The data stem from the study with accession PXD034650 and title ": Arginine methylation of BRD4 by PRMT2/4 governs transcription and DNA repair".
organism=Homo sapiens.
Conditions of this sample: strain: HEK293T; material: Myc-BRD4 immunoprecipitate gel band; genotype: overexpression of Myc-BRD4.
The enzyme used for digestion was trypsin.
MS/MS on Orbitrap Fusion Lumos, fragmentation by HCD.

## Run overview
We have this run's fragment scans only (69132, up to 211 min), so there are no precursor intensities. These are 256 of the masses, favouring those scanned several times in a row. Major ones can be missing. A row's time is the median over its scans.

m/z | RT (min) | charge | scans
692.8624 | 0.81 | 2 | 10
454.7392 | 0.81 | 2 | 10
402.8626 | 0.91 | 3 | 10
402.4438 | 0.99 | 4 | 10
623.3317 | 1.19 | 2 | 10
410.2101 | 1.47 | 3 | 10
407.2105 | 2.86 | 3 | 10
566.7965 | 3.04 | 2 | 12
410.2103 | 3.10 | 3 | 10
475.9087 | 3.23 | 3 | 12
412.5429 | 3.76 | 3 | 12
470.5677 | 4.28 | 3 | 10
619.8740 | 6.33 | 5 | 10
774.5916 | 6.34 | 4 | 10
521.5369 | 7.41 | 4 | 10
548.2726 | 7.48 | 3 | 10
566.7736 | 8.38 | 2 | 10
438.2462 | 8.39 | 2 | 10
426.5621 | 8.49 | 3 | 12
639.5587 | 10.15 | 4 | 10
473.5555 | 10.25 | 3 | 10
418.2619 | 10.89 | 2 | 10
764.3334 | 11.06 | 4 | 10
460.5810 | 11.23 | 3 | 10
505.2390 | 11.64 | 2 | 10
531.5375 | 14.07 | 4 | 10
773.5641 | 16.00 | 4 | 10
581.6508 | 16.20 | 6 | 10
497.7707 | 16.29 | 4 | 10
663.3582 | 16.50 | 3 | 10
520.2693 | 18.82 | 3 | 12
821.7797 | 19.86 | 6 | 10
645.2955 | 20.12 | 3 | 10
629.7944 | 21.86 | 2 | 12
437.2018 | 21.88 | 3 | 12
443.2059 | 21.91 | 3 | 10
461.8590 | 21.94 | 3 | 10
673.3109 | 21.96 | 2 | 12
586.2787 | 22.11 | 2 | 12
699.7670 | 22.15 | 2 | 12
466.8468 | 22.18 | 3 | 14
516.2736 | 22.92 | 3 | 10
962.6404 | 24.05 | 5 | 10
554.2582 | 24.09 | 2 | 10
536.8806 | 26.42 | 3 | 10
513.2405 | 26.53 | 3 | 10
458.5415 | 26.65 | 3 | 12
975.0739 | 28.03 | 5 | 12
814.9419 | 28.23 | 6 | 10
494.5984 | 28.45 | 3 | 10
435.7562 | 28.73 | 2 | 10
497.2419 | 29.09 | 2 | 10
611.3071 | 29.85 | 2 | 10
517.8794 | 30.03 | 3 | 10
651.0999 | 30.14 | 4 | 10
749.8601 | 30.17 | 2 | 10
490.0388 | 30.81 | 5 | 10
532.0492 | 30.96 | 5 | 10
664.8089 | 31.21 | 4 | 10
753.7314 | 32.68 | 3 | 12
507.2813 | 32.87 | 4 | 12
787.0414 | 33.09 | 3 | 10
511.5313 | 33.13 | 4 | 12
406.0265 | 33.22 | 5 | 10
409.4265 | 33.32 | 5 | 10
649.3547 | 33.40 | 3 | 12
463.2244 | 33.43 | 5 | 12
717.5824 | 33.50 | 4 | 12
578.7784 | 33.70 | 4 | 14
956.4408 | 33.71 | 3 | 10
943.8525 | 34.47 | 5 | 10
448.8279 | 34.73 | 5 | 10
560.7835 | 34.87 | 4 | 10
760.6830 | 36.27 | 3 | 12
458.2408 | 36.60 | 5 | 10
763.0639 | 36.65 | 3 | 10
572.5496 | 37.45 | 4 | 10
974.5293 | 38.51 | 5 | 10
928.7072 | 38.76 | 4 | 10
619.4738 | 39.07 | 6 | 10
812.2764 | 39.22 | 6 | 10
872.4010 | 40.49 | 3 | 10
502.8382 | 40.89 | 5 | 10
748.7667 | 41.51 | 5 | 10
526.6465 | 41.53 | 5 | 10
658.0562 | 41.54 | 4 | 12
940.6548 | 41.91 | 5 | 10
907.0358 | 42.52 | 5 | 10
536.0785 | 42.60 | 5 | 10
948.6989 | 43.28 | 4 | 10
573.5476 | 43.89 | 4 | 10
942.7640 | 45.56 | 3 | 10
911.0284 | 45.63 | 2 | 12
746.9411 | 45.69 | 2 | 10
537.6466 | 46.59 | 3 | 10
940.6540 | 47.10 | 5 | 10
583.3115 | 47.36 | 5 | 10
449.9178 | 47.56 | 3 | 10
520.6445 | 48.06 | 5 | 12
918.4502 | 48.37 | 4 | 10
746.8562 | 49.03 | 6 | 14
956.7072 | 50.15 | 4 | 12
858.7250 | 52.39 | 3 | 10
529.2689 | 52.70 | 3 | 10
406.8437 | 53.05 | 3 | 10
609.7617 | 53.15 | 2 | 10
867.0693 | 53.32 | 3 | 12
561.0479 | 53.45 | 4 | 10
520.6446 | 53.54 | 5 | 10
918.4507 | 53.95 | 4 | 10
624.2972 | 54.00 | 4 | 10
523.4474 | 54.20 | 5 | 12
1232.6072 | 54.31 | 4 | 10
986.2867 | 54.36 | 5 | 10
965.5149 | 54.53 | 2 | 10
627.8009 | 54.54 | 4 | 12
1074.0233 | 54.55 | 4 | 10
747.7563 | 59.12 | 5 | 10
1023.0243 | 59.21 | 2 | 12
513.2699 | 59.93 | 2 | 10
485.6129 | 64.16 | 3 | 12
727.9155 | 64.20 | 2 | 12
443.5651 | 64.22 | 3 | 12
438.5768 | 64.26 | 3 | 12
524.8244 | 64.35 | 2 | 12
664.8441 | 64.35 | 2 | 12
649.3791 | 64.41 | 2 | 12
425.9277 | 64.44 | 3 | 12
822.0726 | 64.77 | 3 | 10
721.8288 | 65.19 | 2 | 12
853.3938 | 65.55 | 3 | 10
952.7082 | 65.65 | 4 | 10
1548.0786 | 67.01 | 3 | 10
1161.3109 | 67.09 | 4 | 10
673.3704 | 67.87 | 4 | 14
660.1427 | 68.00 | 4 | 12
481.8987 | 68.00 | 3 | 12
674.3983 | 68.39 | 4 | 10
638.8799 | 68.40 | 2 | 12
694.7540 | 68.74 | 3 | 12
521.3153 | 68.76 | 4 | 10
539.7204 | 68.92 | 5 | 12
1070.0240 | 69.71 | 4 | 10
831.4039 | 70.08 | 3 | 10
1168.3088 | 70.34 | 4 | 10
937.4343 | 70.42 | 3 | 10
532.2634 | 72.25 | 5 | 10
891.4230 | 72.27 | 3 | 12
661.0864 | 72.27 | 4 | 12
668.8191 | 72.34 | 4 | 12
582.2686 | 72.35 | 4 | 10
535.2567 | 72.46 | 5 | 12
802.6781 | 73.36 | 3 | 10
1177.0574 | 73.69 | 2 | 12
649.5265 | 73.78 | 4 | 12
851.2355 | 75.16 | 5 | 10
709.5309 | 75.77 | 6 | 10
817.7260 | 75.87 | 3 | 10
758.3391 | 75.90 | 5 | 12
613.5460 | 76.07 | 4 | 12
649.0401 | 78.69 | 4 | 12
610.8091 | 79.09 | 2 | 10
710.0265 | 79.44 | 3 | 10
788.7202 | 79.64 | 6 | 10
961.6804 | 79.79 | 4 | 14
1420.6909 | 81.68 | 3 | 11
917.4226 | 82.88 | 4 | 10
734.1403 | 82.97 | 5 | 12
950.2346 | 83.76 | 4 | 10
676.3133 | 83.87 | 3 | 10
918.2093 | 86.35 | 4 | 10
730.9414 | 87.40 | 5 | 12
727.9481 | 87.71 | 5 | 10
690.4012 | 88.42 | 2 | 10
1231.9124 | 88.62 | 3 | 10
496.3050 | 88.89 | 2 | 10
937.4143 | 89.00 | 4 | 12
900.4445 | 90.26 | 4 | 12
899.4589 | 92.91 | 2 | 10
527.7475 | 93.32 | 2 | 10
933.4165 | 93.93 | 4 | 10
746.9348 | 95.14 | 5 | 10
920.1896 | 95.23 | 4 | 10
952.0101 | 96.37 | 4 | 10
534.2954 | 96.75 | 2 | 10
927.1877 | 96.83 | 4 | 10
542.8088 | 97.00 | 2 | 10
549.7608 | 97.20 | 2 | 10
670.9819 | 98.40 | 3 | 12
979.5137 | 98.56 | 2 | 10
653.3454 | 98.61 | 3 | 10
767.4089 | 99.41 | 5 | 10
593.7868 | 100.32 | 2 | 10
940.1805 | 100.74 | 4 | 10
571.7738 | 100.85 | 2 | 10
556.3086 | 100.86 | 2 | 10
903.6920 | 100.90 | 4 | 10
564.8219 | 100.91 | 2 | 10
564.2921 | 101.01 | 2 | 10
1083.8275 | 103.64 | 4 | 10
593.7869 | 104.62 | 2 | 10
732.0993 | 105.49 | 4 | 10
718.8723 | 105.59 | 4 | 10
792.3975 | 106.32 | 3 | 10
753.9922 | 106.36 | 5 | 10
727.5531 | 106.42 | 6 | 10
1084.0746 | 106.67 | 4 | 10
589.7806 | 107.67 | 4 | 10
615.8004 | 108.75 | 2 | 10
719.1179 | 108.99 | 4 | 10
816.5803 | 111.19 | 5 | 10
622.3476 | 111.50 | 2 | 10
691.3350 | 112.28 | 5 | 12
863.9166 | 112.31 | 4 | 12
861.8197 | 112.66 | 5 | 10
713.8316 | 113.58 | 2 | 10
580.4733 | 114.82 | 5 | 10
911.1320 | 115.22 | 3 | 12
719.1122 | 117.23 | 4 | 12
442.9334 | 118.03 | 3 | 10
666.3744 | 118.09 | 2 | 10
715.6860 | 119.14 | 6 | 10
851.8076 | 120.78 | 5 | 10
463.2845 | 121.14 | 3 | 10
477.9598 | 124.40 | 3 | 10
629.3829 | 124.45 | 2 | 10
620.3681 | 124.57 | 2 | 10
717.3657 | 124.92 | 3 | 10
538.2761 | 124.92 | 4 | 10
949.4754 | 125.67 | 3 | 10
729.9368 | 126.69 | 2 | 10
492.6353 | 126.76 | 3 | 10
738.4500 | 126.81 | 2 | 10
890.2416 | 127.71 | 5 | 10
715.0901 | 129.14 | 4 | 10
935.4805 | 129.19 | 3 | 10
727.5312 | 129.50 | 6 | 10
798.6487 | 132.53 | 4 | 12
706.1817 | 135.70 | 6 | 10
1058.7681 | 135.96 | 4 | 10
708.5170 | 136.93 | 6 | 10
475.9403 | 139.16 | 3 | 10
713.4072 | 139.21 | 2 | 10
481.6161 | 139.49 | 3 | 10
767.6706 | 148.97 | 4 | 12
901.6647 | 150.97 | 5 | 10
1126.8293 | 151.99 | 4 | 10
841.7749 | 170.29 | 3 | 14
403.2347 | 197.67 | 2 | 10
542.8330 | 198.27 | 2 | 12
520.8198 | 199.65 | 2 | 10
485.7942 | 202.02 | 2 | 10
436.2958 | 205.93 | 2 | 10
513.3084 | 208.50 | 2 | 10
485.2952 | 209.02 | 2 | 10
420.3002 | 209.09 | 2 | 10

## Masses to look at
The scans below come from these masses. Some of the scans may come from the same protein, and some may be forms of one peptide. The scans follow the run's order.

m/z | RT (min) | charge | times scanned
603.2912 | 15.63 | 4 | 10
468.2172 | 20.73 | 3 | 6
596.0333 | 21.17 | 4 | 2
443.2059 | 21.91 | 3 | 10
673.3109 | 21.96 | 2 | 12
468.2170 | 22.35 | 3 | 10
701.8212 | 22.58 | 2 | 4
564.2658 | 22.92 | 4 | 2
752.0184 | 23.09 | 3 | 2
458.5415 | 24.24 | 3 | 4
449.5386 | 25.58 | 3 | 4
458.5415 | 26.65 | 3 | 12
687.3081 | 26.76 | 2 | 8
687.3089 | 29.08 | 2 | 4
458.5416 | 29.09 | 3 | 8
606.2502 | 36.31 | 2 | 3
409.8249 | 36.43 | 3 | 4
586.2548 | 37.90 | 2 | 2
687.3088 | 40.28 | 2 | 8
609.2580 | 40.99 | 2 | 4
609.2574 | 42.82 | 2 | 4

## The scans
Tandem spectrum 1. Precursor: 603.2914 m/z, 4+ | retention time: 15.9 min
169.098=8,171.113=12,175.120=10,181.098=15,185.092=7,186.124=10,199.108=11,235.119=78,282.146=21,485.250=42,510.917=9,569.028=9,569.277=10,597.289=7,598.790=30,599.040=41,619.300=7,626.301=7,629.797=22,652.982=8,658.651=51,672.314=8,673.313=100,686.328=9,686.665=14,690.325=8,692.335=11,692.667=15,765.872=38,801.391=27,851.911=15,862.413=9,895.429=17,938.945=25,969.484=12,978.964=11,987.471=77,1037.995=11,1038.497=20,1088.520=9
Ranking:
1) HPTTPSSTAK(cam)SSSDSFEQFRR - 90%
Source protein: Bromodomain-containing protein 4 (BRD4, O60885)
Annotation: y_1 (175.120), y_7^2+ (485.250), y_10^2+ (629.797), y_11^2+ (673.313), y_12^2+ (765.872), y_12^3+ (510.917), y_13^2+ (801.391), y_14^2+ (851.911), y_15^2+ (895.429), y_15^3+ (597.289), y_16^2+ (938.945), y_16^3+ (626.301), y_17^2+ (987.471), y_17^3+ (658.651), y_18^2+ (1037.995), y_18^3+ (692.335), y_19^2+ (1088.520), y_20^4+ (569.028), b_2 (235.119), y_17-NH3^2+ (978.964), b_7-H2O (690.325), b_9-H2O (862.413), parent-H2O^4+ (598.790), parent-NH3^4+ (599.040), int(PT-CO) (171.113), int(PT-H2O) (181.098), int(PS) (185.092), int(PT) (199.108), y_20^4+ 13C (569.277), y_18^3+ 13C (692.667), y_18^2+ 13C (1038.497)

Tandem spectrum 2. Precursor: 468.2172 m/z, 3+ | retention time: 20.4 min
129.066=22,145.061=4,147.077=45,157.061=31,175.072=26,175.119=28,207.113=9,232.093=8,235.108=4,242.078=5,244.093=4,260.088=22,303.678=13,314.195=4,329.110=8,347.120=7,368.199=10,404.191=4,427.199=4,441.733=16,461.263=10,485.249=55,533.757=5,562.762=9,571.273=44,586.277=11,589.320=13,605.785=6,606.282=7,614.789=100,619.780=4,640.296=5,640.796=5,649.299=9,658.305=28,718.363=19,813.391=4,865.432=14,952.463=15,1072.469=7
Ranking:
1) SSSD(cam)SFEQFRR - 75%
2) something unlisted - 25%
Source protein: Bromodomain-containing protein 4 (BRD4, O60885), if the peptide is right
Annotation: y_1 (175.119), y_4^2+ (303.678), y_5^2+ (368.199), y_6^2+ (441.733), y_7^2+ (485.249), y_8^2+ (571.273), y_9^2+ (614.789), y_10^2+ (658.305), b_2 (175.072), y_2-NH3 (314.195), y_3-NH3 (461.263), y_4-NH3 (589.320), y_5-NH3 (718.363), y_6-NH3 (865.432), y_7-NH3 (952.463), y_8-NH3^2+ (562.762), y_9-H2O^2+ (605.785), y_9-NH3^2+ (606.282), y_10-H2O^2+ (649.299), b_2-H2O (157.061), b_3-H2O (244.093), a_2 (147.077), int(SF-CO) (207.113), int(SD(cam)-CO) (232.093), int(SF) (235.108), int(SD(cam)-H2O) (242.078), int(SD(cam)) (260.088), int(SSD(cam)-H2O) (329.110), int(SSD(cam)) (347.120)

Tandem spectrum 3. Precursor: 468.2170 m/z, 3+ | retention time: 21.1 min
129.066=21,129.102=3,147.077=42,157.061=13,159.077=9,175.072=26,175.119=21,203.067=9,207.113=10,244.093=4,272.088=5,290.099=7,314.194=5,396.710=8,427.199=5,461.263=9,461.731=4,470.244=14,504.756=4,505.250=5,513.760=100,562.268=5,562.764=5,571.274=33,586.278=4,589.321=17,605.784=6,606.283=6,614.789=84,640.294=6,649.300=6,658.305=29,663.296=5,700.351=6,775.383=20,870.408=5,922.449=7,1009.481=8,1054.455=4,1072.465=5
Ranking:
1) SSSDSFE(cam)QFRR - 75%
2) something unlisted - 25%
Source protein: Bromodomain-containing protein 4 (BRD4, O60885), if the peptide is right
Annotation: y_1 (175.119), y_5^2+ (396.710), y_6^2+ (470.244), y_7^2+ (513.760), y_8^2+ (571.274), y_9^2+ (614.789), y_10^2+ (658.305), b_2 (175.072), y_2-NH3 (314.194), y_3-NH3 (461.263), y_4-NH3 (589.321), y_5-NH3 (775.383), y_6-NH3 (922.449), y_6-NH3^2+ (461.731), y_7-NH3 (1009.481), y_7-H2O^2+ (504.756), y_7-NH3^2+ (505.250), y_8-H2O^2+ (562.268), y_8-NH3^2+ (562.764), y_9-H2O^2+ (605.784), y_9-NH3^2+ (606.283), y_10-H2O^2+ (649.300), b_2-H2O (157.061), b_3-H2O (244.093), a_2 (147.077), int(SD) (203.067), int(SSD-H2O) (272.088), int(SSD) (290.099)

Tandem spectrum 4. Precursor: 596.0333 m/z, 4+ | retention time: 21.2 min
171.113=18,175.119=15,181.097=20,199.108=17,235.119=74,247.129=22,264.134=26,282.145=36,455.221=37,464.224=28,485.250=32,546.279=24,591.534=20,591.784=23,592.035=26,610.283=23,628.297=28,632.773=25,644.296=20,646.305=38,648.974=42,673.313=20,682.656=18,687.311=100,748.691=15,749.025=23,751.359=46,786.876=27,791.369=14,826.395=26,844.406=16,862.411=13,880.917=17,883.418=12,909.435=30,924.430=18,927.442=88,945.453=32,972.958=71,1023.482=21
Ranking:
1) HPTTPSSTAKSSS(fo)DSFEQFRR - 30%
2) HPTTPSSTAKS(fo)SSDSFEQFRR - 25%
3) HPTTPSSTAKSS(fo)SDSFEQFRR - 25%
4) something unlisted - 20%
The fragments leave the site open.
Source protein: Bromodomain-containing protein 4 (BRD4, O60885)
Annotation for the first candidate: y_1 (175.119), y_7^2+ (485.250), y_11^2+ (687.311), y_12^2+ (751.359), y_13^2+ (786.876), y_15^2+ (880.917), y_16^2+ (924.430), y_17^2+ (972.958), y_17^3+ (648.974), y_18^2+ (1023.482), y_18^3+ (682.656), y_20^3+ (748.691), b_2 (235.119), b_8-H2O (791.369), b_9-H2O (862.411), parent-H2O^4+ (591.534), int(PT-CO) (171.113), int(PT-H2O) (181.097), int(PT) (199.108), parent-H2O^4+ 13C (591.784), parent-H2O^4+ 13C2 (592.035), y_20^3+ 13C (749.025)

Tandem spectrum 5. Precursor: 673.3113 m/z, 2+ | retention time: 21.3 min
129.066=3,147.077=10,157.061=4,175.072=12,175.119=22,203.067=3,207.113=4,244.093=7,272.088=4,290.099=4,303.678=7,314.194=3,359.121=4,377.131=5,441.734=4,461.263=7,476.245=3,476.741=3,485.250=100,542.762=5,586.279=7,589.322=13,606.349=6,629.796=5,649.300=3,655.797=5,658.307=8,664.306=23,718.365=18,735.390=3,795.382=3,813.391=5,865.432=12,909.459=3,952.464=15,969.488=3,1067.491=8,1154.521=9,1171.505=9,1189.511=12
Compared with scan 1, this peptide measures about 1064.53 Da lighter. Shared peaks include that scan's y_1, y_7^2+ and y_10^2+.
Ranking:
1) SSSDSFEQFRR - 99%
Source protein: Bromodomain-containing protein 4 (BRD4, O60885)
Annotation: y_1 (175.119), y_4 (606.349), y_5 (735.390), y_6^2+ (441.734), y_7 (969.488), y_7^2+ (485.250), y_8^2+ (542.762), y_9^2+ (586.279), y_10^2+ (629.796), b_2 (175.072), b_4 (377.131), b_10 (1171.505), y_2-NH3 (314.194), y_3-NH3 (461.263), y_4-NH3 (589.322), y_5-NH3 (718.365), y_6-NH3 (865.432), y_7-NH3 (952.464), y_7-H2O^2+ (476.245), y_7-NH3^2+ (476.741), y_8-NH3 (1067.491), y_9-NH3 (1154.521), b_2-H2O (157.061), b_3-H2O (244.093), b_4-H2O (359.121), a_2 (147.077), parent-H2O^2+ (664.306), int(SD) (203.067), int(SSD-H2O) (272.088), int(SSD) (290.099)

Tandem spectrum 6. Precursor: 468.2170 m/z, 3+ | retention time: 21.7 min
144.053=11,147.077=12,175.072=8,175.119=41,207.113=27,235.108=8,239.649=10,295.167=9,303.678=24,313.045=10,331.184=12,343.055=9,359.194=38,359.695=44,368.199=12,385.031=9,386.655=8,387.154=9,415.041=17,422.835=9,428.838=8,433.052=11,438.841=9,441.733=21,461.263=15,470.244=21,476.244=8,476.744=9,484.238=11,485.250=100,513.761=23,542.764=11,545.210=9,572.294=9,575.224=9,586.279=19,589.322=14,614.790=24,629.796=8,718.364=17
Relative to scan 5, this peptide measures about 57.02 Da heavier. Recurring here: that scan's y_1, y_6^2+, y_7^2+, y_8^2+, y_9^2+ and y_10^2+.
Ranking:
1) (cam)-SSSDSFEQFRR - 75%
2) something unlisted - 25%
Source protein: Bromodomain-containing protein 4 (BRD4, O60885), if the peptide is right
Annotation: y_1 (175.119), y_3^2+ (239.649), y_4^2+ (303.678), y_5^2+ (368.199), y_6^2+ (441.733), y_7^2+ (485.250), y_8^2+ (542.764), y_9^2+ (586.279), y_10^2+ (629.796), y_3-NH3 (461.263), y_4-NH3 (589.322), y_4-NH3^2+ (295.167), y_5-NH3 (718.364), y_5-H2O^2+ (359.194), y_7-H2O^2+ (476.244), int(SS-CO) (147.077), int(SS) (175.072), int(SF-CO) (207.113), int(SF) (235.108), y_7-H2O^2+ 13C (476.744)

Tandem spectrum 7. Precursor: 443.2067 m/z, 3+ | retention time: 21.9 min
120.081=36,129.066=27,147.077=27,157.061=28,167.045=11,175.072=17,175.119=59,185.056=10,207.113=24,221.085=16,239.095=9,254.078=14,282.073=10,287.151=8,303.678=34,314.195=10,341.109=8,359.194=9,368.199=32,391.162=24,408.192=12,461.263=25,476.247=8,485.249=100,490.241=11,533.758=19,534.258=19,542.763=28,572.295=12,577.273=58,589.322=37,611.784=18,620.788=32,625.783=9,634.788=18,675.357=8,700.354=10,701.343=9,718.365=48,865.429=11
Against scan 5, this peptide measures about 18.01 Da lighter. The peaks in common include scan 5's b_2, y_1, y_7^2+ and y_8^2+. Shifted by that mass, divided by the ion's charge: that scan's y_9^2+ to 577.273, y_10^2+ to 620.788.
Ranking:
1) SSS(-h2o)DSFEQFRR - 50%
2) SSSD(-h2o)SFEQFRR - 35%
The fragments leave the site open.
Source protein: Bromodomain-containing protein 4 (BRD4, O60885)
Annotation for the first candidate: y_1 (175.119), y_4^2+ (303.678), y_5^2+ (368.199), y_7^2+ (485.249), y_8^2+ (542.763), y_9^2+ (577.273), y_10^2+ (620.788), b_2 (175.072), y_2-NH3 (314.195), y_3-NH3 (461.263), y_4-NH3 (589.322), y_5-NH3 (718.365), y_5-H2O^2+ (359.194), y_6-NH3 (865.429), y_7-H2O^2+ (476.247), y_8-H2O^2+ (533.758), y_10-H2O^2+ (611.784), b_2-H2O (157.061), b_4-H2O (341.109), a_2 (147.077), int(S(-h2o)D-H2O) (167.045), int(S(-h2o)D) (185.056), imm. F (120.081), y_8-H2O^2+ 13C (534.258)

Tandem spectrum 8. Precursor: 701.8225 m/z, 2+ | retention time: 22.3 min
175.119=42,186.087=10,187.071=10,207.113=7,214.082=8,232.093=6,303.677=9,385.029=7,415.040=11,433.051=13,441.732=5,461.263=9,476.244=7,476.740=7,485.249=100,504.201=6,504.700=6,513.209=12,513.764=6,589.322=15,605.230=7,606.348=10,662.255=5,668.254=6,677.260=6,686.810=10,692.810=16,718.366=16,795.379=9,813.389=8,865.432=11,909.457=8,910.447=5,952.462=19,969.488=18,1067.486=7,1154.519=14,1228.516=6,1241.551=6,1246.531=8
Compared with scan 5, this peptide measures about 57.02 Da heavier. The peaks in common include scan 5's y_1, y_4, y_6^2+, y_7 and y_7^2+. Shifted by that mass: scan 5's b_2 to 232.093, b_10 to 1228.516.
Ranking:
1) (cam)-SSSDSFEQFRR - 75%
2) something unlisted - 25%
Source protein: Bromodomain-containing protein 4 (BRD4, O60885), if the peptide is right
Annotation: y_1 (175.119), y_4 (606.348), y_6^2+ (441.732), y_7 (969.488), y_7^2+ (485.249), b_2 (232.093), b_6 (668.254), b_10 (1228.516), y_3-NH3 (461.263), y_4-NH3 (589.322), y_5-NH3 (718.366), y_6-NH3 (865.432), y_7-NH3 (952.462), y_7-H2O^2+ (476.244), y_7-NH3^2+ (476.740), y_8-NH3 (1067.486), y_9-NH3 (1154.519), y_10-NH3 (1241.551), b_2-H2O (214.082), parent-H2O^2+ (692.810)

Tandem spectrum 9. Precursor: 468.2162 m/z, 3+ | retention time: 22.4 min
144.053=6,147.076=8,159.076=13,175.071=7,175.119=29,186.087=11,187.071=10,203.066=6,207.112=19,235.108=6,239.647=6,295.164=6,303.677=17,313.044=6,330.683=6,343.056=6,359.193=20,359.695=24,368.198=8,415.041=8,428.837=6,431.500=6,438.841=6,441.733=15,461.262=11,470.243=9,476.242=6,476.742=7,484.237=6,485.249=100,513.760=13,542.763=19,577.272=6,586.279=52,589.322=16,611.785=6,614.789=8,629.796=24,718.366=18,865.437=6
Relative to scan 5, this peptide measures about 57.02 Da heavier. The peaks in common include scan 5's y_1, y_6^2+, y_7^2+, y_8^2+, y_9^2+ and y_10^2+.
Ranking:
1) (cam)-SSSDSFEQFRR - 75%
2) something unlisted - 25%
Source protein: Bromodomain-containing protein 4 (BRD4, O60885), if the peptide is right
Annotation: y_1 (175.119), y_3^2+ (239.647), y_4^2+ (303.677), y_5^2+ (368.198), y_6^2+ (441.733), y_7^2+ (485.249), y_8^2+ (542.763), y_9^2+ (586.279), y_10^2+ (629.796), y_3-NH3 (461.262), y_4-NH3 (589.322), y_4-NH3^2+ (295.164), y_5-NH3 (718.366), y_5-H2O^2+ (359.193), y_6-NH3 (865.437), y_7-H2O^2+ (476.242), y_9-H2O^2+ (577.272), int(SS-CO) (147.076), int(SS) (175.071), int(SD) (203.066), int(SF-CO) (207.112), int(SF) (235.108)

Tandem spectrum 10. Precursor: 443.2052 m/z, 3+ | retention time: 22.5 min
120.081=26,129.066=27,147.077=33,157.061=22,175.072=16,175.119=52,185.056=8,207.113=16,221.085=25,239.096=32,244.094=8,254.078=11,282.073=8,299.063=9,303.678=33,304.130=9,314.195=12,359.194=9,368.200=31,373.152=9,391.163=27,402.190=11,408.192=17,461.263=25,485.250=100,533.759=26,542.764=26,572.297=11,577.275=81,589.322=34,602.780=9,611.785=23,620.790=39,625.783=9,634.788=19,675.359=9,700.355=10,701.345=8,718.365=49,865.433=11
Ranking:
1) SSSD(-h2o)SFEQFRR - 50%
2) SSS(-h2o)DSFEQFRR - 40%
The fragments leave the site open.
Source protein: Bromodomain-containing protein 4 (BRD4, O60885)
Annotation for the first candidate: y_1 (175.119), y_4^2+ (303.678), y_5^2+ (368.200), y_7^2+ (485.250), y_8^2+ (533.759), y_9^2+ (577.275), y_10^2+ (620.790), b_2 (175.072), y_2-NH3 (314.195), y_3-NH3 (461.263), y_4-NH3 (589.322), y_5-NH3 (718.365), y_5-H2O^2+ (359.194), y_6-NH3 (865.433), y_10-H2O^2+ (611.785), b_2-H2O (157.061), b_3-H2O (244.094), a_2 (147.077), int(SD(-h2o)) (185.056), imm. F (120.081)

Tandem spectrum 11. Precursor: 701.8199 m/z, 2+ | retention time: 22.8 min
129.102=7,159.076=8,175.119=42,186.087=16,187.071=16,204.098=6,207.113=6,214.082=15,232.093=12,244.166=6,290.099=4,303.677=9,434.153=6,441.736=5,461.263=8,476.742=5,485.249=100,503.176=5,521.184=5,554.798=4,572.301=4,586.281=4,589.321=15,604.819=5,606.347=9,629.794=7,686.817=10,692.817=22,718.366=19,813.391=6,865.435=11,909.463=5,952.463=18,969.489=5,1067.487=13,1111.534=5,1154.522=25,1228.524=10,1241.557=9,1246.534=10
Compared with scan 5, the neutral mass is about 57.02 Da heavier. Recurring here: scan 5's y_1, y_4, y_6^2+, y_7, y_7^2+, y_9^2+ and y_10^2+. Moved by the same mass: that scan's b_2 to 232.093, b_4 to 434.153, b_10 to 1228.524.
Ranking:
1) (cam)-SSSDSFEQFRR - 90%
Source protein: Bromodomain-containing protein 4 (BRD4, O60885)
Annotation: y_1 (175.119), y_4 (606.347), y_6^2+ (441.736), y_7 (969.489), y_7^2+ (485.249), y_9^2+ (586.281), y_10^2+ (629.794), b_2 (232.093), b_4 (434.153), b_5 (521.184), b_10 (1228.524), y_3-NH3 (461.263), y_4-NH3 (589.321), y_5-NH3 (718.366), y_6-NH3 (865.435), y_7-NH3 (952.463), y_8-NH3 (1067.487), y_9-NH3 (1154.522), y_10-NH3 (1241.557), b_2-H2O (214.082), b_5-H2O (503.176), a_2 (204.098), parent-H2O^2+ (692.817), int(SSD) (290.099)

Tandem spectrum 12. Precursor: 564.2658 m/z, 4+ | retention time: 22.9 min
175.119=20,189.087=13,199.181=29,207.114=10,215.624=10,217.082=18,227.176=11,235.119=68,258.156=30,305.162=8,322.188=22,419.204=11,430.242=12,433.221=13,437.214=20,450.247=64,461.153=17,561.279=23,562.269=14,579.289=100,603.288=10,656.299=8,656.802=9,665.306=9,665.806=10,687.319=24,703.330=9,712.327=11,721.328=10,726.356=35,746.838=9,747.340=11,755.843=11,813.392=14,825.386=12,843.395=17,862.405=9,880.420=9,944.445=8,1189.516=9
Ranking:
1) HPTTPSSTAK(cam)SSSDSFEQFR - 80%
2) HPTTPSSTAKSSSD(cam)SFEQFR - 10%
The fragments leave the site open.
Source protein: Bromodomain-containing protein 4 (BRD4, O60885)
Annotation for the first candidate: y_1 (175.119), y_2 (322.188), y_3 (450.247), y_4 (579.289), y_5 (726.356), y_6 (813.392), y_10 (1189.516), b_2 (235.119), b_4 (437.214), b_9 (880.420), b_14^2+ (721.328), y_2-NH3 (305.162), y_3-NH3 (433.221), y_4-H2O (561.279), y_4-NH3 (562.269), b_4-H2O (419.204), b_6-H2O (603.288), b_9-H2O (862.405), b_14-H2O^2+ (712.327), b_15-H2O^2+ (755.843), int(ST) (189.087)

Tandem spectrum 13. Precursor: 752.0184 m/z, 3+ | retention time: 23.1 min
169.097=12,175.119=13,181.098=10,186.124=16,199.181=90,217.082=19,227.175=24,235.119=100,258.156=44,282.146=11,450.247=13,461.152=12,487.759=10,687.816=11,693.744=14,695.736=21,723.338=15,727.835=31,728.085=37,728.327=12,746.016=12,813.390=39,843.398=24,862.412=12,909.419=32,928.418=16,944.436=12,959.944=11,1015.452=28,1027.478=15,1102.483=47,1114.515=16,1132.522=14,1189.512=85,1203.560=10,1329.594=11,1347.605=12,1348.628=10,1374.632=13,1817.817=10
Against scan 1, the neutral mass is about 156.10 Da lighter. Recurring here: that scan's b_2 and y_1. Shifted by that mass, divided by the ion's charge: that scan's y_12^2+ to 687.816 (y_11^2+ here), y_13^2+ to 723.338 (y_12^2+ here), y_17^2+ to 909.419 (y_16^2+ here), y_18^2+ to 959.944 (y_17^2+ here).
Ranking:
1) HPTTPSSTAK(cam)SSSDSFEQFR - 90%
Source protein: Bromodomain-containing protein 4 (BRD4, O60885)
Annotation: y_1 (175.119), y_3 (450.247), y_6 (813.390), y_7 (928.418), y_8 (1015.452), y_9 (1102.483), y_10 (1189.512), y_11 (1374.632), y_11^2+ (687.816), y_12^2+ (723.338), y_16 (1817.817), y_16^2+ (909.419), y_17^2+ (959.944), b_2 (235.119), b_9-H2O (862.412), parent-H2O^3+ (746.016)

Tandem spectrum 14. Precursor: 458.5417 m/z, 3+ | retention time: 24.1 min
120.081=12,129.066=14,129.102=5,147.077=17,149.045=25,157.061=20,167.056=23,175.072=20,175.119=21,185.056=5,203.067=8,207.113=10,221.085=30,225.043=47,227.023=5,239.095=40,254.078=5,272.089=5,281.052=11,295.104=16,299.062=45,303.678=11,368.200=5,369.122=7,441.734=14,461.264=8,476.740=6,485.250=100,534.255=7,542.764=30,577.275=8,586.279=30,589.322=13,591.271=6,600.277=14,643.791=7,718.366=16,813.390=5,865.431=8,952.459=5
Ranking:
1) SS(fo)SDSFEQFRR - 35%
2) (fo)-SSSDSFEQFRR - 25%
3) SSS(fo)DSFEQFRR - 25%
4) something unlisted - 15%
The fragments leave the site open.
Source protein: Bromodomain-containing protein 4 (BRD4, O60885)
Annotation for the first candidate: y_1 (175.119), y_4^2+ (303.678), y_5^2+ (368.200), y_6^2+ (441.734), y_7^2+ (485.250), y_8^2+ (542.764), y_9^2+ (586.279), y_10^2+ (643.791), b_2 (203.067), y_3-NH3 (461.264), y_4-NH3 (589.322), y_5-NH3 (718.366), y_6-NH3 (865.431), y_7-NH3 (952.459), y_7-NH3^2+ (476.740), y_8-NH3^2+ (534.255), y_9-H2O^2+ (577.275), b_2-H2O (185.056), b_3-H2O (272.089), a_2 (175.072), imm. F (120.081)

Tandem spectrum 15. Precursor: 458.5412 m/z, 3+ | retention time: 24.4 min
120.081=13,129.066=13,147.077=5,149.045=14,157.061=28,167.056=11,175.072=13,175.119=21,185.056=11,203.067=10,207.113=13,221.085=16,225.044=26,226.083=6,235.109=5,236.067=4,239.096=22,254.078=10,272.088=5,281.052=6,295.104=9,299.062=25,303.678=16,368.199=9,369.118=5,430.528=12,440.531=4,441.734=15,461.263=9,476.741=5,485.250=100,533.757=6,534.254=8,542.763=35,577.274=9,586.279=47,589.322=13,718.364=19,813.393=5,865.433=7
Relative to scan 5, this peptide measures about 27.99 Da heavier. Shared peaks include that scan's y_1, y_6^2+, y_7^2+, y_8^2+ and y_9^2+. Shifted by that mass: scan 5's b_2 to 203.067.
Ranking:
1) (fo)-SSSDSFEQFRR - 70%
2) SS(fo)SDSFEQFRR - 10%
3) S(fo)SSDSFEQFRR - 10%
The fragments leave the site open.
Source protein: Bromodomain-containing protein 4 (BRD4, O60885)
Annotation for the first candidate: y_1 (175.119), y_4^2+ (303.678), y_5^2+ (368.199), y_6^2+ (441.734), y_7^2+ (485.250), y_8^2+ (542.763), y_9^2+ (586.279), b_2 (203.067), y_3-NH3 (461.263), y_4-NH3 (589.322), y_5-NH3 (718.364), y_6-NH3 (865.433), y_7-NH3^2+ (476.741), y_8-H2O^2+ (533.757), y_8-NH3^2+ (534.254), y_9-H2O^2+ (577.274), b_2-H2O (185.056), b_3-H2O (272.088), a_2 (175.072), int(SF-CO) (207.113), int(SF) (235.109), imm. F (120.081)

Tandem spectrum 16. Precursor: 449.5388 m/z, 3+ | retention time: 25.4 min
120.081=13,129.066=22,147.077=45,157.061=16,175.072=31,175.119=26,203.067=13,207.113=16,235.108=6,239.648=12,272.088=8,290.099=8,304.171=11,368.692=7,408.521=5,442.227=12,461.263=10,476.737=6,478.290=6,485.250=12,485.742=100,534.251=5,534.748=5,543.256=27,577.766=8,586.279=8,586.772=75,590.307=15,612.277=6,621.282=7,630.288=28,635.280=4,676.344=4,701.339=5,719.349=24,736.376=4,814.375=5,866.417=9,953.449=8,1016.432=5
Compared with scan 5, the neutral mass is about 0.99 Da heavier. Recurring here: that scan's b_2 and y_1. Shifted by that mass, divided by the ion's charge: that scan's y_5 to 736.376, y_6^2+ to 442.227, y_7^2+ to 485.742, y_8^2+ to 543.256, y_9^2+ to 586.772.
Ranking:
1) SSSDSFEQ(deam)FRR - 99%
Source protein: Bromodomain-containing protein 4 (BRD4, O60885)
Annotation: y_1 (175.119), y_3 (478.290), y_3^2+ (239.648), y_4^2+ (304.171), y_5 (736.376), y_5^2+ (368.692), y_6^2+ (442.227), y_7^2+ (485.742), y_8^2+ (543.256), y_9^2+ (586.772), y_10^2+ (630.288), b_2 (175.072), y_3-NH3 (461.263), y_4-NH3 (590.307), y_5-NH3 (719.349), y_6-NH3 (866.417), y_7-NH3 (953.449), y_7-H2O^2+ (476.737), y_8-H2O^2+ (534.251), y_8-NH3^2+ (534.748), y_9-H2O^2+ (577.766), y_10-H2O^2+ (621.282), b_2-H2O (157.061), a_2 (147.077), int(SD) (203.067), int(SF-CO) (207.113), int(SF) (235.108), int(SSD-H2O) (272.088), int(SSD) (290.099), imm. F (120.081)

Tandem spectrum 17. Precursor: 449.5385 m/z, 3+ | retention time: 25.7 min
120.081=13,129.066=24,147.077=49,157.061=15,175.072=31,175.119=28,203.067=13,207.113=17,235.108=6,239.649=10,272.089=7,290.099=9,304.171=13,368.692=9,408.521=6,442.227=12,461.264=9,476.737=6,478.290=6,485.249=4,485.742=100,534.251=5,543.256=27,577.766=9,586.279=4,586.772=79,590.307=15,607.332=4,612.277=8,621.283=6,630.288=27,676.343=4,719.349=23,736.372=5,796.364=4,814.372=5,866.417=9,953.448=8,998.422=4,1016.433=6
The same precursor as scan 16 and at about the same time. The peaks in common include that scan's y_4^2+, y_5, y_5^2+, y_6^2+, y_7^2+, y_8^2+, y_9^2+ and y_10^2+.
Ranking:
1) SSSDSFEQ(deam)FRR - 99%
Source protein: Bromodomain-containing protein 4 (BRD4, O60885)
Annotation: y_1 (175.119), y_3 (478.290), y_3^2+ (239.649), y_4 (607.332), y_4^2+ (304.171), y_5 (736.372), y_5^2+ (368.692), y_6^2+ (442.227), y_7^2+ (485.742), y_8^2+ (543.256), y_9^2+ (586.772), y_10^2+ (630.288), b_2 (175.072), y_3-NH3 (461.264), y_4-NH3 (590.307), y_5-NH3 (719.349), y_6-NH3 (866.417), y_7-NH3 (953.448), y_7-H2O^2+ (476.737), y_8-H2O^2+ (534.251), y_9-H2O^2+ (577.766), y_10-H2O^2+ (621.283), b_2-H2O (157.061), a_2 (147.077), int(SD) (203.067), int(SF-CO) (207.113), int(SF) (235.108), int(SSD-H2O) (272.089), int(SSD) (290.099), imm. F (120.081)

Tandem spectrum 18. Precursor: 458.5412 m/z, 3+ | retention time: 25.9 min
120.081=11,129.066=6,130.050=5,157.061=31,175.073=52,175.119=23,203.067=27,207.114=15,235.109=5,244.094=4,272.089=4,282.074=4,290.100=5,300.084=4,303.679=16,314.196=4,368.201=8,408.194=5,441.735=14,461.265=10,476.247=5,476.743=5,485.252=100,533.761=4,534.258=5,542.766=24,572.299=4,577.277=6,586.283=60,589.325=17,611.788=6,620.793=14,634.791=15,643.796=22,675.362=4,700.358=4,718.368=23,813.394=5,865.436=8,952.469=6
Against scan 5, the neutral mass is about 27.99 Da heavier. Shared peaks include scan 5's y_1, y_6^2+, y_7^2+, y_8^2+ and y_9^2+. Shifted by that mass, divided by the ion's charge: that scan's b_2 to 203.067, y_10^2+ to 643.796.
Ranking:
1) SS(fo)SDSFEQFRR - 70%
2) (fo)-SSSDSFEQFRR - 15%
3) something unlisted - 15%
The fragments leave the site open.
Source protein: Bromodomain-containing protein 4 (BRD4, O60885)
Annotation for the first candidate: y_1 (175.119), y_4^2+ (303.679), y_5^2+ (368.201), y_6^2+ (441.735), y_7^2+ (485.252), y_8^2+ (542.766), y_9^2+ (586.283), y_10^2+ (643.796), b_2 (203.067), b_3 (290.100), y_2-NH3 (314.196), y_3-NH3 (461.265), y_4-NH3 (589.325), y_5-NH3 (718.368), y_6-NH3 (865.436), y_7-NH3 (952.469), y_7-H2O^2+ (476.247), y_7-NH3^2+ (476.743), y_8-H2O^2+ (533.761), y_8-NH3^2+ (534.258), y_9-H2O^2+ (577.277), y_10-H2O^2+ (634.791), b_3-H2O (272.089), a_2 (175.073), int(SF-CO) (207.114), int(SF) (235.109), imm. F (120.081)

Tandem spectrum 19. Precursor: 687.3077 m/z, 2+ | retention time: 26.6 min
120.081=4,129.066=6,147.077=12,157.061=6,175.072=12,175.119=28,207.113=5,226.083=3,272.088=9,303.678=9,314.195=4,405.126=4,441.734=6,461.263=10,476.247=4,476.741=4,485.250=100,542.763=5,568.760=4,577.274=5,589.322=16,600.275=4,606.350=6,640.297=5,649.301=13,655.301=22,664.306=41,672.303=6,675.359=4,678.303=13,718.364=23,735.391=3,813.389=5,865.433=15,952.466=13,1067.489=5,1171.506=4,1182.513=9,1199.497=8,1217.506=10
Relative to scan 5, the neutral mass is about 27.99 Da heavier. Shared peaks include that scan's b_2, y_1, y_4, y_5, y_6^2+, y_7^2+ and y_8^2+. Moved by the same mass, divided by the ion's charge: that scan's b_4 to 405.126, b_10 to 1199.497, y_9^2+ to 600.275.
Ranking:
1) SSS(fo)DSFEQFRR - 90%
Source protein: Bromodomain-containing protein 4 (BRD4, O60885)
Annotation: y_1 (175.119), y_4 (606.350), y_5 (735.391), y_6^2+ (441.734), y_7^2+ (485.250), y_8^2+ (542.763), y_9^2+ (600.275), b_2 (175.072), b_4 (405.126), b_10 (1199.497), y_2-NH3 (314.195), y_3-NH3 (461.263), y_4-NH3 (589.322), y_5-NH3 (718.364), y_6-NH3 (865.433), y_7-NH3 (952.466), y_7-H2O^2+ (476.247), y_7-NH3^2+ (476.741), y_8-NH3 (1067.489), y_9-NH3 (1182.513), b_2-H2O (157.061), b_3-H2O (272.088), a_2 (147.077), a_10 (1171.506), parent-H2O^2+ (678.303), imm. F (120.081)

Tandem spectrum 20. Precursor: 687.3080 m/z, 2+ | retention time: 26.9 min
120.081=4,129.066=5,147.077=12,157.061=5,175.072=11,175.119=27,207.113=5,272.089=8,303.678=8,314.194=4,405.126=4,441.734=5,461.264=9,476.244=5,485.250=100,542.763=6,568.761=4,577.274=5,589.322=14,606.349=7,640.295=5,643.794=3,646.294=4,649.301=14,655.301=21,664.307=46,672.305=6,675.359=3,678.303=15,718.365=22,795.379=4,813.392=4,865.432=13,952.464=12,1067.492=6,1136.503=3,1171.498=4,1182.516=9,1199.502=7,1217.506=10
The same precursor as scan 19 and at about the same time. Shared peaks include that scan's b_2, b_4, b_10, y_1, y_4, y_6^2+, y_7^2+ and y_8^2+.
Ranking:
1) SSS(fo)DSFEQFRR - 90%
Source protein: Bromodomain-containing protein 4 (BRD4, O60885)
Annotation: y_1 (175.119), y_4 (606.349), y_6^2+ (441.734), y_7^2+ (485.250), y_8^2+ (542.763), y_10^2+ (643.794), b_2 (175.072), b_4 (405.126), b_10 (1199.502), y_2-NH3 (314.194), y_3-NH3 (461.264), y_4-NH3 (589.322), y_5-NH3 (718.365), y_6-NH3 (865.432), y_7-NH3 (952.464), y_7-H2O^2+ (476.244), y_8-NH3 (1067.492), y_9-NH3 (1182.516), b_2-H2O (157.061), b_3-H2O (272.089), a_2 (147.077), a_10 (1171.498), parent-H2O^2+ (678.303), imm. F (120.081)

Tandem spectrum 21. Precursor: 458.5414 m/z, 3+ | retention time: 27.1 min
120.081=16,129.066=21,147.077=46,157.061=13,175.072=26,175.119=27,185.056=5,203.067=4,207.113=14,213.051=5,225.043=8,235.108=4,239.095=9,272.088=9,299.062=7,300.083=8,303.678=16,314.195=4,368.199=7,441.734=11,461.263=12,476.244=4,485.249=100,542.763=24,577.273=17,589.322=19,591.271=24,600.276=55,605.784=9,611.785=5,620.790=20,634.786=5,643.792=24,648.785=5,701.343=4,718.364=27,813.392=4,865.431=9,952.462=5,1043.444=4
The same neutral mass as scan 20, in a different charge state and at about the same time. Recurring here: scan 20's b_2, y_1, y_6^2+, y_7^2+, y_8^2+ and y_10^2+.
Ranking:
1) SSS(fo)DSFEQFRR - 90%
Source protein: Bromodomain-containing protein 4 (BRD4, O60885)
Annotation: y_1 (175.119), y_4^2+ (303.678), y_5^2+ (368.199), y_6^2+ (441.734), y_7^2+ (485.249), y_8^2+ (542.763), y_9^2+ (600.276), y_10^2+ (643.792), b_2 (175.072), y_2-NH3 (314.195), y_3-NH3 (461.263), y_4-NH3 (589.322), y_5-NH3 (718.364), y_6-NH3 (865.431), y_7-NH3 (952.462), y_7-H2O^2+ (476.244), y_9-H2O^2+ (591.271), y_10-H2O^2+ (634.786), b_2-H2O (157.061), b_3-H2O (272.088), a_2 (147.077), int(SS(fo)-H2O) (185.056), int(SS(fo)) (203.067), int(SF-CO) (207.113), int(SF) (235.108), imm. F (120.081)

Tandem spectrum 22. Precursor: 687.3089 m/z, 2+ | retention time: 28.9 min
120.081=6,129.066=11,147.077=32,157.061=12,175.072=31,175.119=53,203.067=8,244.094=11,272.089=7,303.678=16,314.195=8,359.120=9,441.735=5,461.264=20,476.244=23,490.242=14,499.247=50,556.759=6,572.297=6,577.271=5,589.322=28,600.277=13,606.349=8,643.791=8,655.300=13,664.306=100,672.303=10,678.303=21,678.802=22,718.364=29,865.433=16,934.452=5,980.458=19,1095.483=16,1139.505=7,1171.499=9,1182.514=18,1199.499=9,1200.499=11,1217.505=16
The same neutral mass as scan 21, in a different charge state, but 2 min later. A modification may sit on another residue here, which would move the fragments between the two sites. The peaks in common include scan 21's b_2, y_1, y_6^2+, y_9^2+ and y_10^2+.
Ranking:
1) SSSDS(fo)FEQFRR - 90%
Source protein: Bromodomain-containing protein 4 (BRD4, O60885)
Annotation: y_1 (175.119), y_4 (606.349), y_6^2+ (441.735), y_7^2+ (499.247), y_8^2+ (556.759), y_9^2+ (600.277), y_10^2+ (643.791), b_2 (175.072), b_10 (1199.499), y_2-NH3 (314.195), y_3-NH3 (461.264), y_4-NH3 (589.322), y_5-NH3 (718.364), y_6-NH3 (865.433), y_7-NH3 (980.458), y_7-H2O^2+ (490.242), y_8-NH3 (1095.483), y_9-NH3 (1182.514), b_2-H2O (157.061), b_3-H2O (244.094), b_4-H2O (359.120), a_2 (147.077), a_10 (1171.499), parent-H2O^2+ (678.303), parent-NH3^2+ (678.802), int(SD) (203.067), imm. F (120.081), b_10 13C (1200.499)

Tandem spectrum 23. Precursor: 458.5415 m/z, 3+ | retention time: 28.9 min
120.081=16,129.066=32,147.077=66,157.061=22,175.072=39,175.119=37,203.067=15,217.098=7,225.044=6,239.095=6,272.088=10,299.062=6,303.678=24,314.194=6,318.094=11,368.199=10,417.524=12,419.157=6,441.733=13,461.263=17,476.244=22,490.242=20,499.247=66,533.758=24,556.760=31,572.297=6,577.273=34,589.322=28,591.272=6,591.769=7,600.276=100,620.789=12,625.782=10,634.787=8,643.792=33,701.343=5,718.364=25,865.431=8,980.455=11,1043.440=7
The same precursor as scan 21, but 2 min later. A modification may sit on another residue here, which would move the fragments between the two sites. The peaks in common include scan 21's b_2, y_1, y_4^2+, y_5^2+, y_6^2+, y_9^2+ and y_10^2+.
Ranking:
1) SSSDS(fo)FEQFRR - 90%
Source protein: Bromodomain-containing protein 4 (BRD4, O60885)
Annotation: y_1 (175.119), y_4^2+ (303.678), y_5^2+ (368.199), y_6^2+ (441.733), y_7^2+ (499.247), y_8^2+ (556.760), y_9^2+ (600.276), y_10^2+ (643.792), b_2 (175.072), y_2-NH3 (314.194), y_3-NH3 (461.263), y_4-NH3 (589.322), y_5-NH3 (718.364), y_6-NH3 (865.431), y_7-NH3 (980.455), y_7-H2O^2+ (490.242), y_9-H2O^2+ (591.272), y_9-NH3^2+ (591.769), y_10-H2O^2+ (634.787), b_2-H2O (157.061), a_2 (147.077), int(SD) (203.067), int(SDS(fo)) (318.094), imm. F (120.081)

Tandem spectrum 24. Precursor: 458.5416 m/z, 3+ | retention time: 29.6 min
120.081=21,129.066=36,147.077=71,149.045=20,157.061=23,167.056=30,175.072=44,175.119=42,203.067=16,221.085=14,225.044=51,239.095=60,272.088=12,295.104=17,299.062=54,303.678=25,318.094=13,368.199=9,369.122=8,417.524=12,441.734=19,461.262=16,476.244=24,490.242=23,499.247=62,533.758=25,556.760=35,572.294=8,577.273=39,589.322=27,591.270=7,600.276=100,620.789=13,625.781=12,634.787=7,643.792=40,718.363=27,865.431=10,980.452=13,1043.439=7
The same neutral mass as scan 22, at another charge. The peaks in common include scan 22's b_2, y_1, y_6^2+, y_7^2+, y_8^2+, y_9^2+ and y_10^2+.
Ranking:
1) SSSDS(fo)FEQFRR - 90%
Source protein: Bromodomain-containing protein 4 (BRD4, O60885)
Annotation: y_1 (175.119), y_4^2+ (303.678), y_5^2+ (368.199), y_6^2+ (441.734), y_7^2+ (499.247), y_8^2+ (556.760), y_9^2+ (600.276), y_10^2+ (643.792), b_2 (175.072), y_3-NH3 (461.262), y_4-NH3 (589.322), y_5-NH3 (718.363), y_6-NH3 (865.431), y_7-NH3 (980.452), y_7-H2O^2+ (490.242), y_9-H2O^2+ (591.270), y_10-H2O^2+ (634.787), b_2-H2O (157.061), a_2 (147.077), int(SD) (203.067), int(SDS(fo)) (318.094), imm. F (120.081)

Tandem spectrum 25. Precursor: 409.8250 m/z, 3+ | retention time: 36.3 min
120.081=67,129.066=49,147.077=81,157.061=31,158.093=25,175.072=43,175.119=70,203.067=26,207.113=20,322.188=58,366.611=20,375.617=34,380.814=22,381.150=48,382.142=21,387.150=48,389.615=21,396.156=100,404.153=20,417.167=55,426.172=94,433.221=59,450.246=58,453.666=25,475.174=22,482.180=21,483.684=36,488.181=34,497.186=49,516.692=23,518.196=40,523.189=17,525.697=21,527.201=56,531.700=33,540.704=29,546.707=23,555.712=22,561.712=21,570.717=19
Compared with scan 5, the neutral mass is about 118.15 Da lighter. Shared peaks include that scan's b_2 and y_1. Moved by the same mass, divided by the ion's charge: scan 5's y_7^2+ to 426.172 (y_6^2+ here), y_8^2+ to 483.684 (y_7^2+ here), y_9^2+ to 527.201 (y_8^2+ here), y_10^2+ to 570.717 (y_9^2+ here).
Ranking:
1) SSSDSFEQFR and a calcium ion in place of two protons (+37.947 Da), position not fixed by the fragments - 90%
Source protein: Bromodomain-containing protein 4 (BRD4, O60885)
Annotation: y_1 (175.119), y_2 (322.188), y_3 (450.246), y_6^2+ (426.172), y_7^2+ (483.684), y_8^2+ (527.201), y_9^2+ (570.717), y_9^3+ (380.814), b_2 (175.072), y_1-NH3 (158.093), y_3-NH3 (433.221), y_6-H2O^2+ (417.167), y_7-NH3^2+ (475.174), y_8-H2O^2+ (518.196), y_9-H2O^2+ (561.712), b_2-H2O (157.061), a_2 (147.077), parent-NH3^3+ (404.153), int(SD) (203.067), imm. F (120.081)

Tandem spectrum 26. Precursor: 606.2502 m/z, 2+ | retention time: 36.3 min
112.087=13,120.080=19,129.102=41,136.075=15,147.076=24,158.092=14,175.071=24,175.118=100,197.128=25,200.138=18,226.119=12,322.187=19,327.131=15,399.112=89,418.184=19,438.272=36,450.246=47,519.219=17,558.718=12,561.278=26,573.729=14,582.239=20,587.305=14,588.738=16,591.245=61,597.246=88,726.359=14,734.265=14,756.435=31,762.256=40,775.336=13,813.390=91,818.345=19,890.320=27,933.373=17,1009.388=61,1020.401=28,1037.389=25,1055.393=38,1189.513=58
Relative to scan 25, this peptide measures about 15.97 Da lighter. Shared peaks include that scan's b_2, y_1, y_2 and y_3. Moved by the same mass, divided by the ion's charge: scan 25's y_8^2+ to 519.219.
Ranking:
1) SSSDSFEQFR and a sodium ion in place of a proton (+21.982 Da), position not fixed by the fragments - 90%
Source protein: Bromodomain-containing protein 4 (BRD4, O60885)
Annotation: y_1 (175.118), y_2 (322.187), y_3 (450.246), y_5 (726.359), y_6 (813.390), y_8^2+ (519.219), b_2 (175.071), b_4 (399.112), b_7 (762.256), b_8 (890.320), b_9 (1037.389), y_1-NH3 (158.092), y_4-H2O (561.278), y_7-NH3 (933.373), y_8-NH3 (1020.401), a_2 (147.076), a_7 (734.265), a_9 (1009.388), parent-H2O^2+ (597.246), imm. R-NH3 (112.087), imm. F (120.080)

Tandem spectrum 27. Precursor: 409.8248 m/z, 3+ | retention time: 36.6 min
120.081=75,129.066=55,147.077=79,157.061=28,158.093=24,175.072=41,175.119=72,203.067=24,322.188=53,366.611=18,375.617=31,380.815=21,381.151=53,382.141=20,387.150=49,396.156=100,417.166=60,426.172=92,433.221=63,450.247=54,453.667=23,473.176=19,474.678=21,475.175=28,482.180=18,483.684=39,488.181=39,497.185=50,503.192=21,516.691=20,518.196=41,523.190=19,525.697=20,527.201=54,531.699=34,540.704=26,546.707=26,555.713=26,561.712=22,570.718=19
The same precursor as scan 25 and at about the same time. Recurring here: that scan's y_1, y_2, y_3, y_6^2+, y_7^2+, y_8^2+, y_9^2+ and y_9^3+.
Ranking:
1) SSSDSFEQFR and a calcium ion in place of two protons (+37.947 Da), position not fixed by the fragments - 90%
Source protein: Bromodomain-containing protein 4 (BRD4, O60885)
Annotation: y_1 (175.119), y_2 (322.188), y_3 (450.247), y_6^2+ (426.172), y_7^2+ (483.684), y_8^2+ (527.201), y_9^2+ (570.718), y_9^3+ (380.815), b_2 (175.072), y_1-NH3 (158.093), y_3-NH3 (433.221), y_6-H2O^2+ (417.166), y_7-H2O^2+ (474.678), y_7-NH3^2+ (475.175), y_8-H2O^2+ (518.196), y_9-H2O^2+ (561.712), b_2-H2O (157.061), a_2 (147.077), int(SD) (203.067), imm. F (120.081)

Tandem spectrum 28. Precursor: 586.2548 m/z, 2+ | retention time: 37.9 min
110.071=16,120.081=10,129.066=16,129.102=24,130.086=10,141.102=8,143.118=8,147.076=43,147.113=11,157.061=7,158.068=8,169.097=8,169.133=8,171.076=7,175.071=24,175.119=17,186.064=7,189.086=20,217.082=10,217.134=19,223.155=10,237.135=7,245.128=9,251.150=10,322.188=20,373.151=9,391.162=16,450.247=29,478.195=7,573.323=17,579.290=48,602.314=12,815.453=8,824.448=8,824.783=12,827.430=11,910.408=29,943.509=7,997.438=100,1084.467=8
Ranking:
1) SSSDS(-h2o)FEQFR - 50%
2) SSSD(-h2o)SFEQFR - 35%
3) something unlisted - 15%
The fragments leave the site open.
Source protein: Bromodomain-containing protein 4 (BRD4, O60885)
Annotation for the first candidate: y_1 (175.119), y_2 (322.188), y_3 (450.247), y_4 (579.290), y_7 (910.408), y_8 (997.438), y_9 (1084.467), b_2 (175.071), b_2-H2O (157.061), a_2 (147.076), imm. F (120.081)

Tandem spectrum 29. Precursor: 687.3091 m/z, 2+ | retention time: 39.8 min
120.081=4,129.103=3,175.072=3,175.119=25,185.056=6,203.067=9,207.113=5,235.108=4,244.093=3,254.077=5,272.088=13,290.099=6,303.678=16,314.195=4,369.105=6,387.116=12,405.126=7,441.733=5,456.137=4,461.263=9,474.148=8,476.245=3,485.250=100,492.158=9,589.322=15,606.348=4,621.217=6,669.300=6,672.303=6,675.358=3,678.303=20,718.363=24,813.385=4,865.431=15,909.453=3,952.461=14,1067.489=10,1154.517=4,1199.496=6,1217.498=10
Same precursor as scan 22, but 11 min later. A modification may sit on another residue here, which would move the fragments between the two sites. Recurring here: that scan's b_10, y_1, y_4 and y_6^2+.
Ranking:
1) (fo)-SSSDSFEQFRR - 85%
2) something unlisted - 15%
Source protein: Bromodomain-containing protein 4 (BRD4, O60885)
Annotation: y_1 (175.119), y_4 (606.348), y_6^2+ (441.733), y_7^2+ (485.250), b_2 (203.067), b_3 (290.099), b_4 (405.126), b_5 (492.158), b_10 (1199.496), y_2-NH3 (314.195), y_3-NH3 (461.263), y_4-NH3 (589.322), y_5-NH3 (718.363), y_6-NH3 (865.431), y_7-NH3 (952.461), y_7-H2O^2+ (476.245), y_8-NH3 (1067.489), y_9-NH3 (1154.517), b_2-H2O (185.056), b_3-H2O (272.088), b_4-H2O (387.116), b_5-H2O (474.148), b_6-H2O (621.217), a_2 (175.072), parent-H2O^2+ (678.303), int(SF-CO) (207.113), int(SF) (235.108), imm. F (120.081)

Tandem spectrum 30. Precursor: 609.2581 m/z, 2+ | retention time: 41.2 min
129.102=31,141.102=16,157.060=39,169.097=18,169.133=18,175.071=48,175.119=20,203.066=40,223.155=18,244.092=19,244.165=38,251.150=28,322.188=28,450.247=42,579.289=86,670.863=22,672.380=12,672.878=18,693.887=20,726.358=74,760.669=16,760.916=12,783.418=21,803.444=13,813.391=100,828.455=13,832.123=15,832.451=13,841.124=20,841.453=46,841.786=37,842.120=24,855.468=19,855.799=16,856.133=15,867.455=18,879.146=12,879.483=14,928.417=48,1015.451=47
Ranking:
1) SS(fo)SDSFEQFR - 35%
2) S(fo)SSDSFEQFR - 35%
3) (fo)-SSSDSFEQFR - 15%
The fragments leave the site open.
Source protein: Bromodomain-containing protein 4 (BRD4, O60885)
Annotation for the first candidate: y_1 (175.119), y_2 (322.188), y_3 (450.247), y_4 (579.289), y_5 (726.358), y_6 (813.391), y_7 (928.417), y_8 (1015.451), b_2 (203.066), a_2 (175.071)

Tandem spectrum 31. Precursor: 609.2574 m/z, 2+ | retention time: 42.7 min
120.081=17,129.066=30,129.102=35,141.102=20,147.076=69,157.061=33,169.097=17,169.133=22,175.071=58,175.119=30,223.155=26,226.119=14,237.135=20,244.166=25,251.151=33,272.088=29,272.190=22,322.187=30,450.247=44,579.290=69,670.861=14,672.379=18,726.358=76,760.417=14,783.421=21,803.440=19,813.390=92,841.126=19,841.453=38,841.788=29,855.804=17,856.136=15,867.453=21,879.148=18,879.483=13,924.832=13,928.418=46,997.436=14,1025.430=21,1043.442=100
Against scan 19, this peptide measures about 156.10 Da lighter. Shared peaks include that scan's b_2 and y_1. Moved by the same mass: scan 19's y_4 to 450.247 (y_3 here), y_5 to 579.290 (y_4 here).
Ranking:
1) SSS(fo)DSFEQFR - 90%
Source protein: Bromodomain-containing protein 4 (BRD4, O60885)
Annotation: y_1 (175.119), y_2 (322.187), y_3 (450.247), y_4 (579.290), y_5 (726.358), y_6 (813.390), y_7 (928.418), y_8 (1043.442), b_2 (175.071), y_8-H2O (1025.430), b_2-H2O (157.061), b_3-H2O (272.088), a_2 (147.076), imm. F (120.081)

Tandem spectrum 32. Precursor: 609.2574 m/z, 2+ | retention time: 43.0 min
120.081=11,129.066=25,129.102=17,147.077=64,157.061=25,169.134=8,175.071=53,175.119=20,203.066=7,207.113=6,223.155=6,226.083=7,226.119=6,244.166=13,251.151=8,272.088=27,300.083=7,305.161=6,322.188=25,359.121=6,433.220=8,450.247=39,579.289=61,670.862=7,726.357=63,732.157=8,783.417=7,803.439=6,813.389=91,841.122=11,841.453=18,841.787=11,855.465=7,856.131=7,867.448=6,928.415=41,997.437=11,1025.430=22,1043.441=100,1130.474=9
Same precursor as scan 31 and at about the same time. Shared peaks include scan 31's y_1, y_2, y_3, y_4, y_5, y_6, y_7 and y_8.
Ranking:
1) SSS(fo)DSFEQFR - 90%
Source protein: Bromodomain-containing protein 4 (BRD4, O60885)
Annotation: y_1 (175.119), y_2 (322.188), y_3 (450.247), y_4 (579.289), y_5 (726.357), y_6 (813.389), y_7 (928.415), y_8 (1043.441), y_9 (1130.474), b_2 (175.071), y_2-NH3 (305.161), y_3-NH3 (433.220), y_8-H2O (1025.430), b_2-H2O (157.061), b_3-H2O (272.088), a_2 (147.077), int(SS(fo)) (203.066), imm. F (120.081)

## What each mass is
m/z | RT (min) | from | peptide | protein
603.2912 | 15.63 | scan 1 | HPTTPSSTAK(cam)SSSDSFEQFRR | BRD4
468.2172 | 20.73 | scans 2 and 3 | SSSD(cam)SFEQFRR (uncertain) | BRD4, if the peptide is right
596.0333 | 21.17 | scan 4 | HPTTPSSTAKSSS(fo)DSFEQFRR (site uncertain) | BRD4
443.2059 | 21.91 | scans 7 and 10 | SSS(-h2o)DSFEQFRR (site uncertain) | BRD4
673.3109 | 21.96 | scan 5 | SSSDSFEQFRR | BRD4
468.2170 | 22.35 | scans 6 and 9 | (cam)-SSSDSFEQFRR (uncertain) | BRD4, if the peptide is right
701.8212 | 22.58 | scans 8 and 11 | (cam)-SSSDSFEQFRR | BRD4
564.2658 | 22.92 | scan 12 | HPTTPSSTAK(cam)SSSDSFEQFR (site uncertain) | BRD4
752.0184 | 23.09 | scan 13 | HPTTPSSTAK(cam)SSSDSFEQFR | BRD4
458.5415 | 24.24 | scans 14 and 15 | (fo)-SSSDSFEQFRR (site uncertain) | BRD4
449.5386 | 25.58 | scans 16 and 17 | SSSDSFEQ(deam)FRR | BRD4
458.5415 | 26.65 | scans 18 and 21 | SSS(fo)DSFEQFRR | BRD4
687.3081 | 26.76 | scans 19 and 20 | SSS(fo)DSFEQFRR | BRD4
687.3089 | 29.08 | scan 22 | SSSDS(fo)FEQFRR | BRD4
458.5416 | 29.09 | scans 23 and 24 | SSSDS(fo)FEQFRR | BRD4
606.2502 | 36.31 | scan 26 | SSSDSFEQFR plus a sodium ion in place of a proton (+21.982 Da), site not determined | BRD4
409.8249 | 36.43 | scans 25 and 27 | SSSDSFEQFR plus a calcium ion in place of two protons (+37.947 Da), site not determined | BRD4
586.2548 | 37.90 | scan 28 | SSSDS(-h2o)FEQFR (site uncertain) | BRD4
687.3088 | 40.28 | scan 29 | (fo)-SSSDSFEQFRR | BRD4
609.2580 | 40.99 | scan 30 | SS(fo)SDSFEQFR (site uncertain) | BRD4
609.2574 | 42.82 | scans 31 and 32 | SSS(fo)DSFEQFR | BRD4

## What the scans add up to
- Scans 1, 4, 5, 7, 10, 11, 12, 13, 14, 15, 16, 17, 18, 19, 20, 21, 22, 23, 24, 25, 26, 27, 28, 29, 30, 31 and 32: 4 peptides of Bromodomain-containing protein 4 (BRD4, O60885). These scans cover residues 1209-1229 of its 1362 residues. Scans 2, 3, 6, 8 and 9 may belong here too.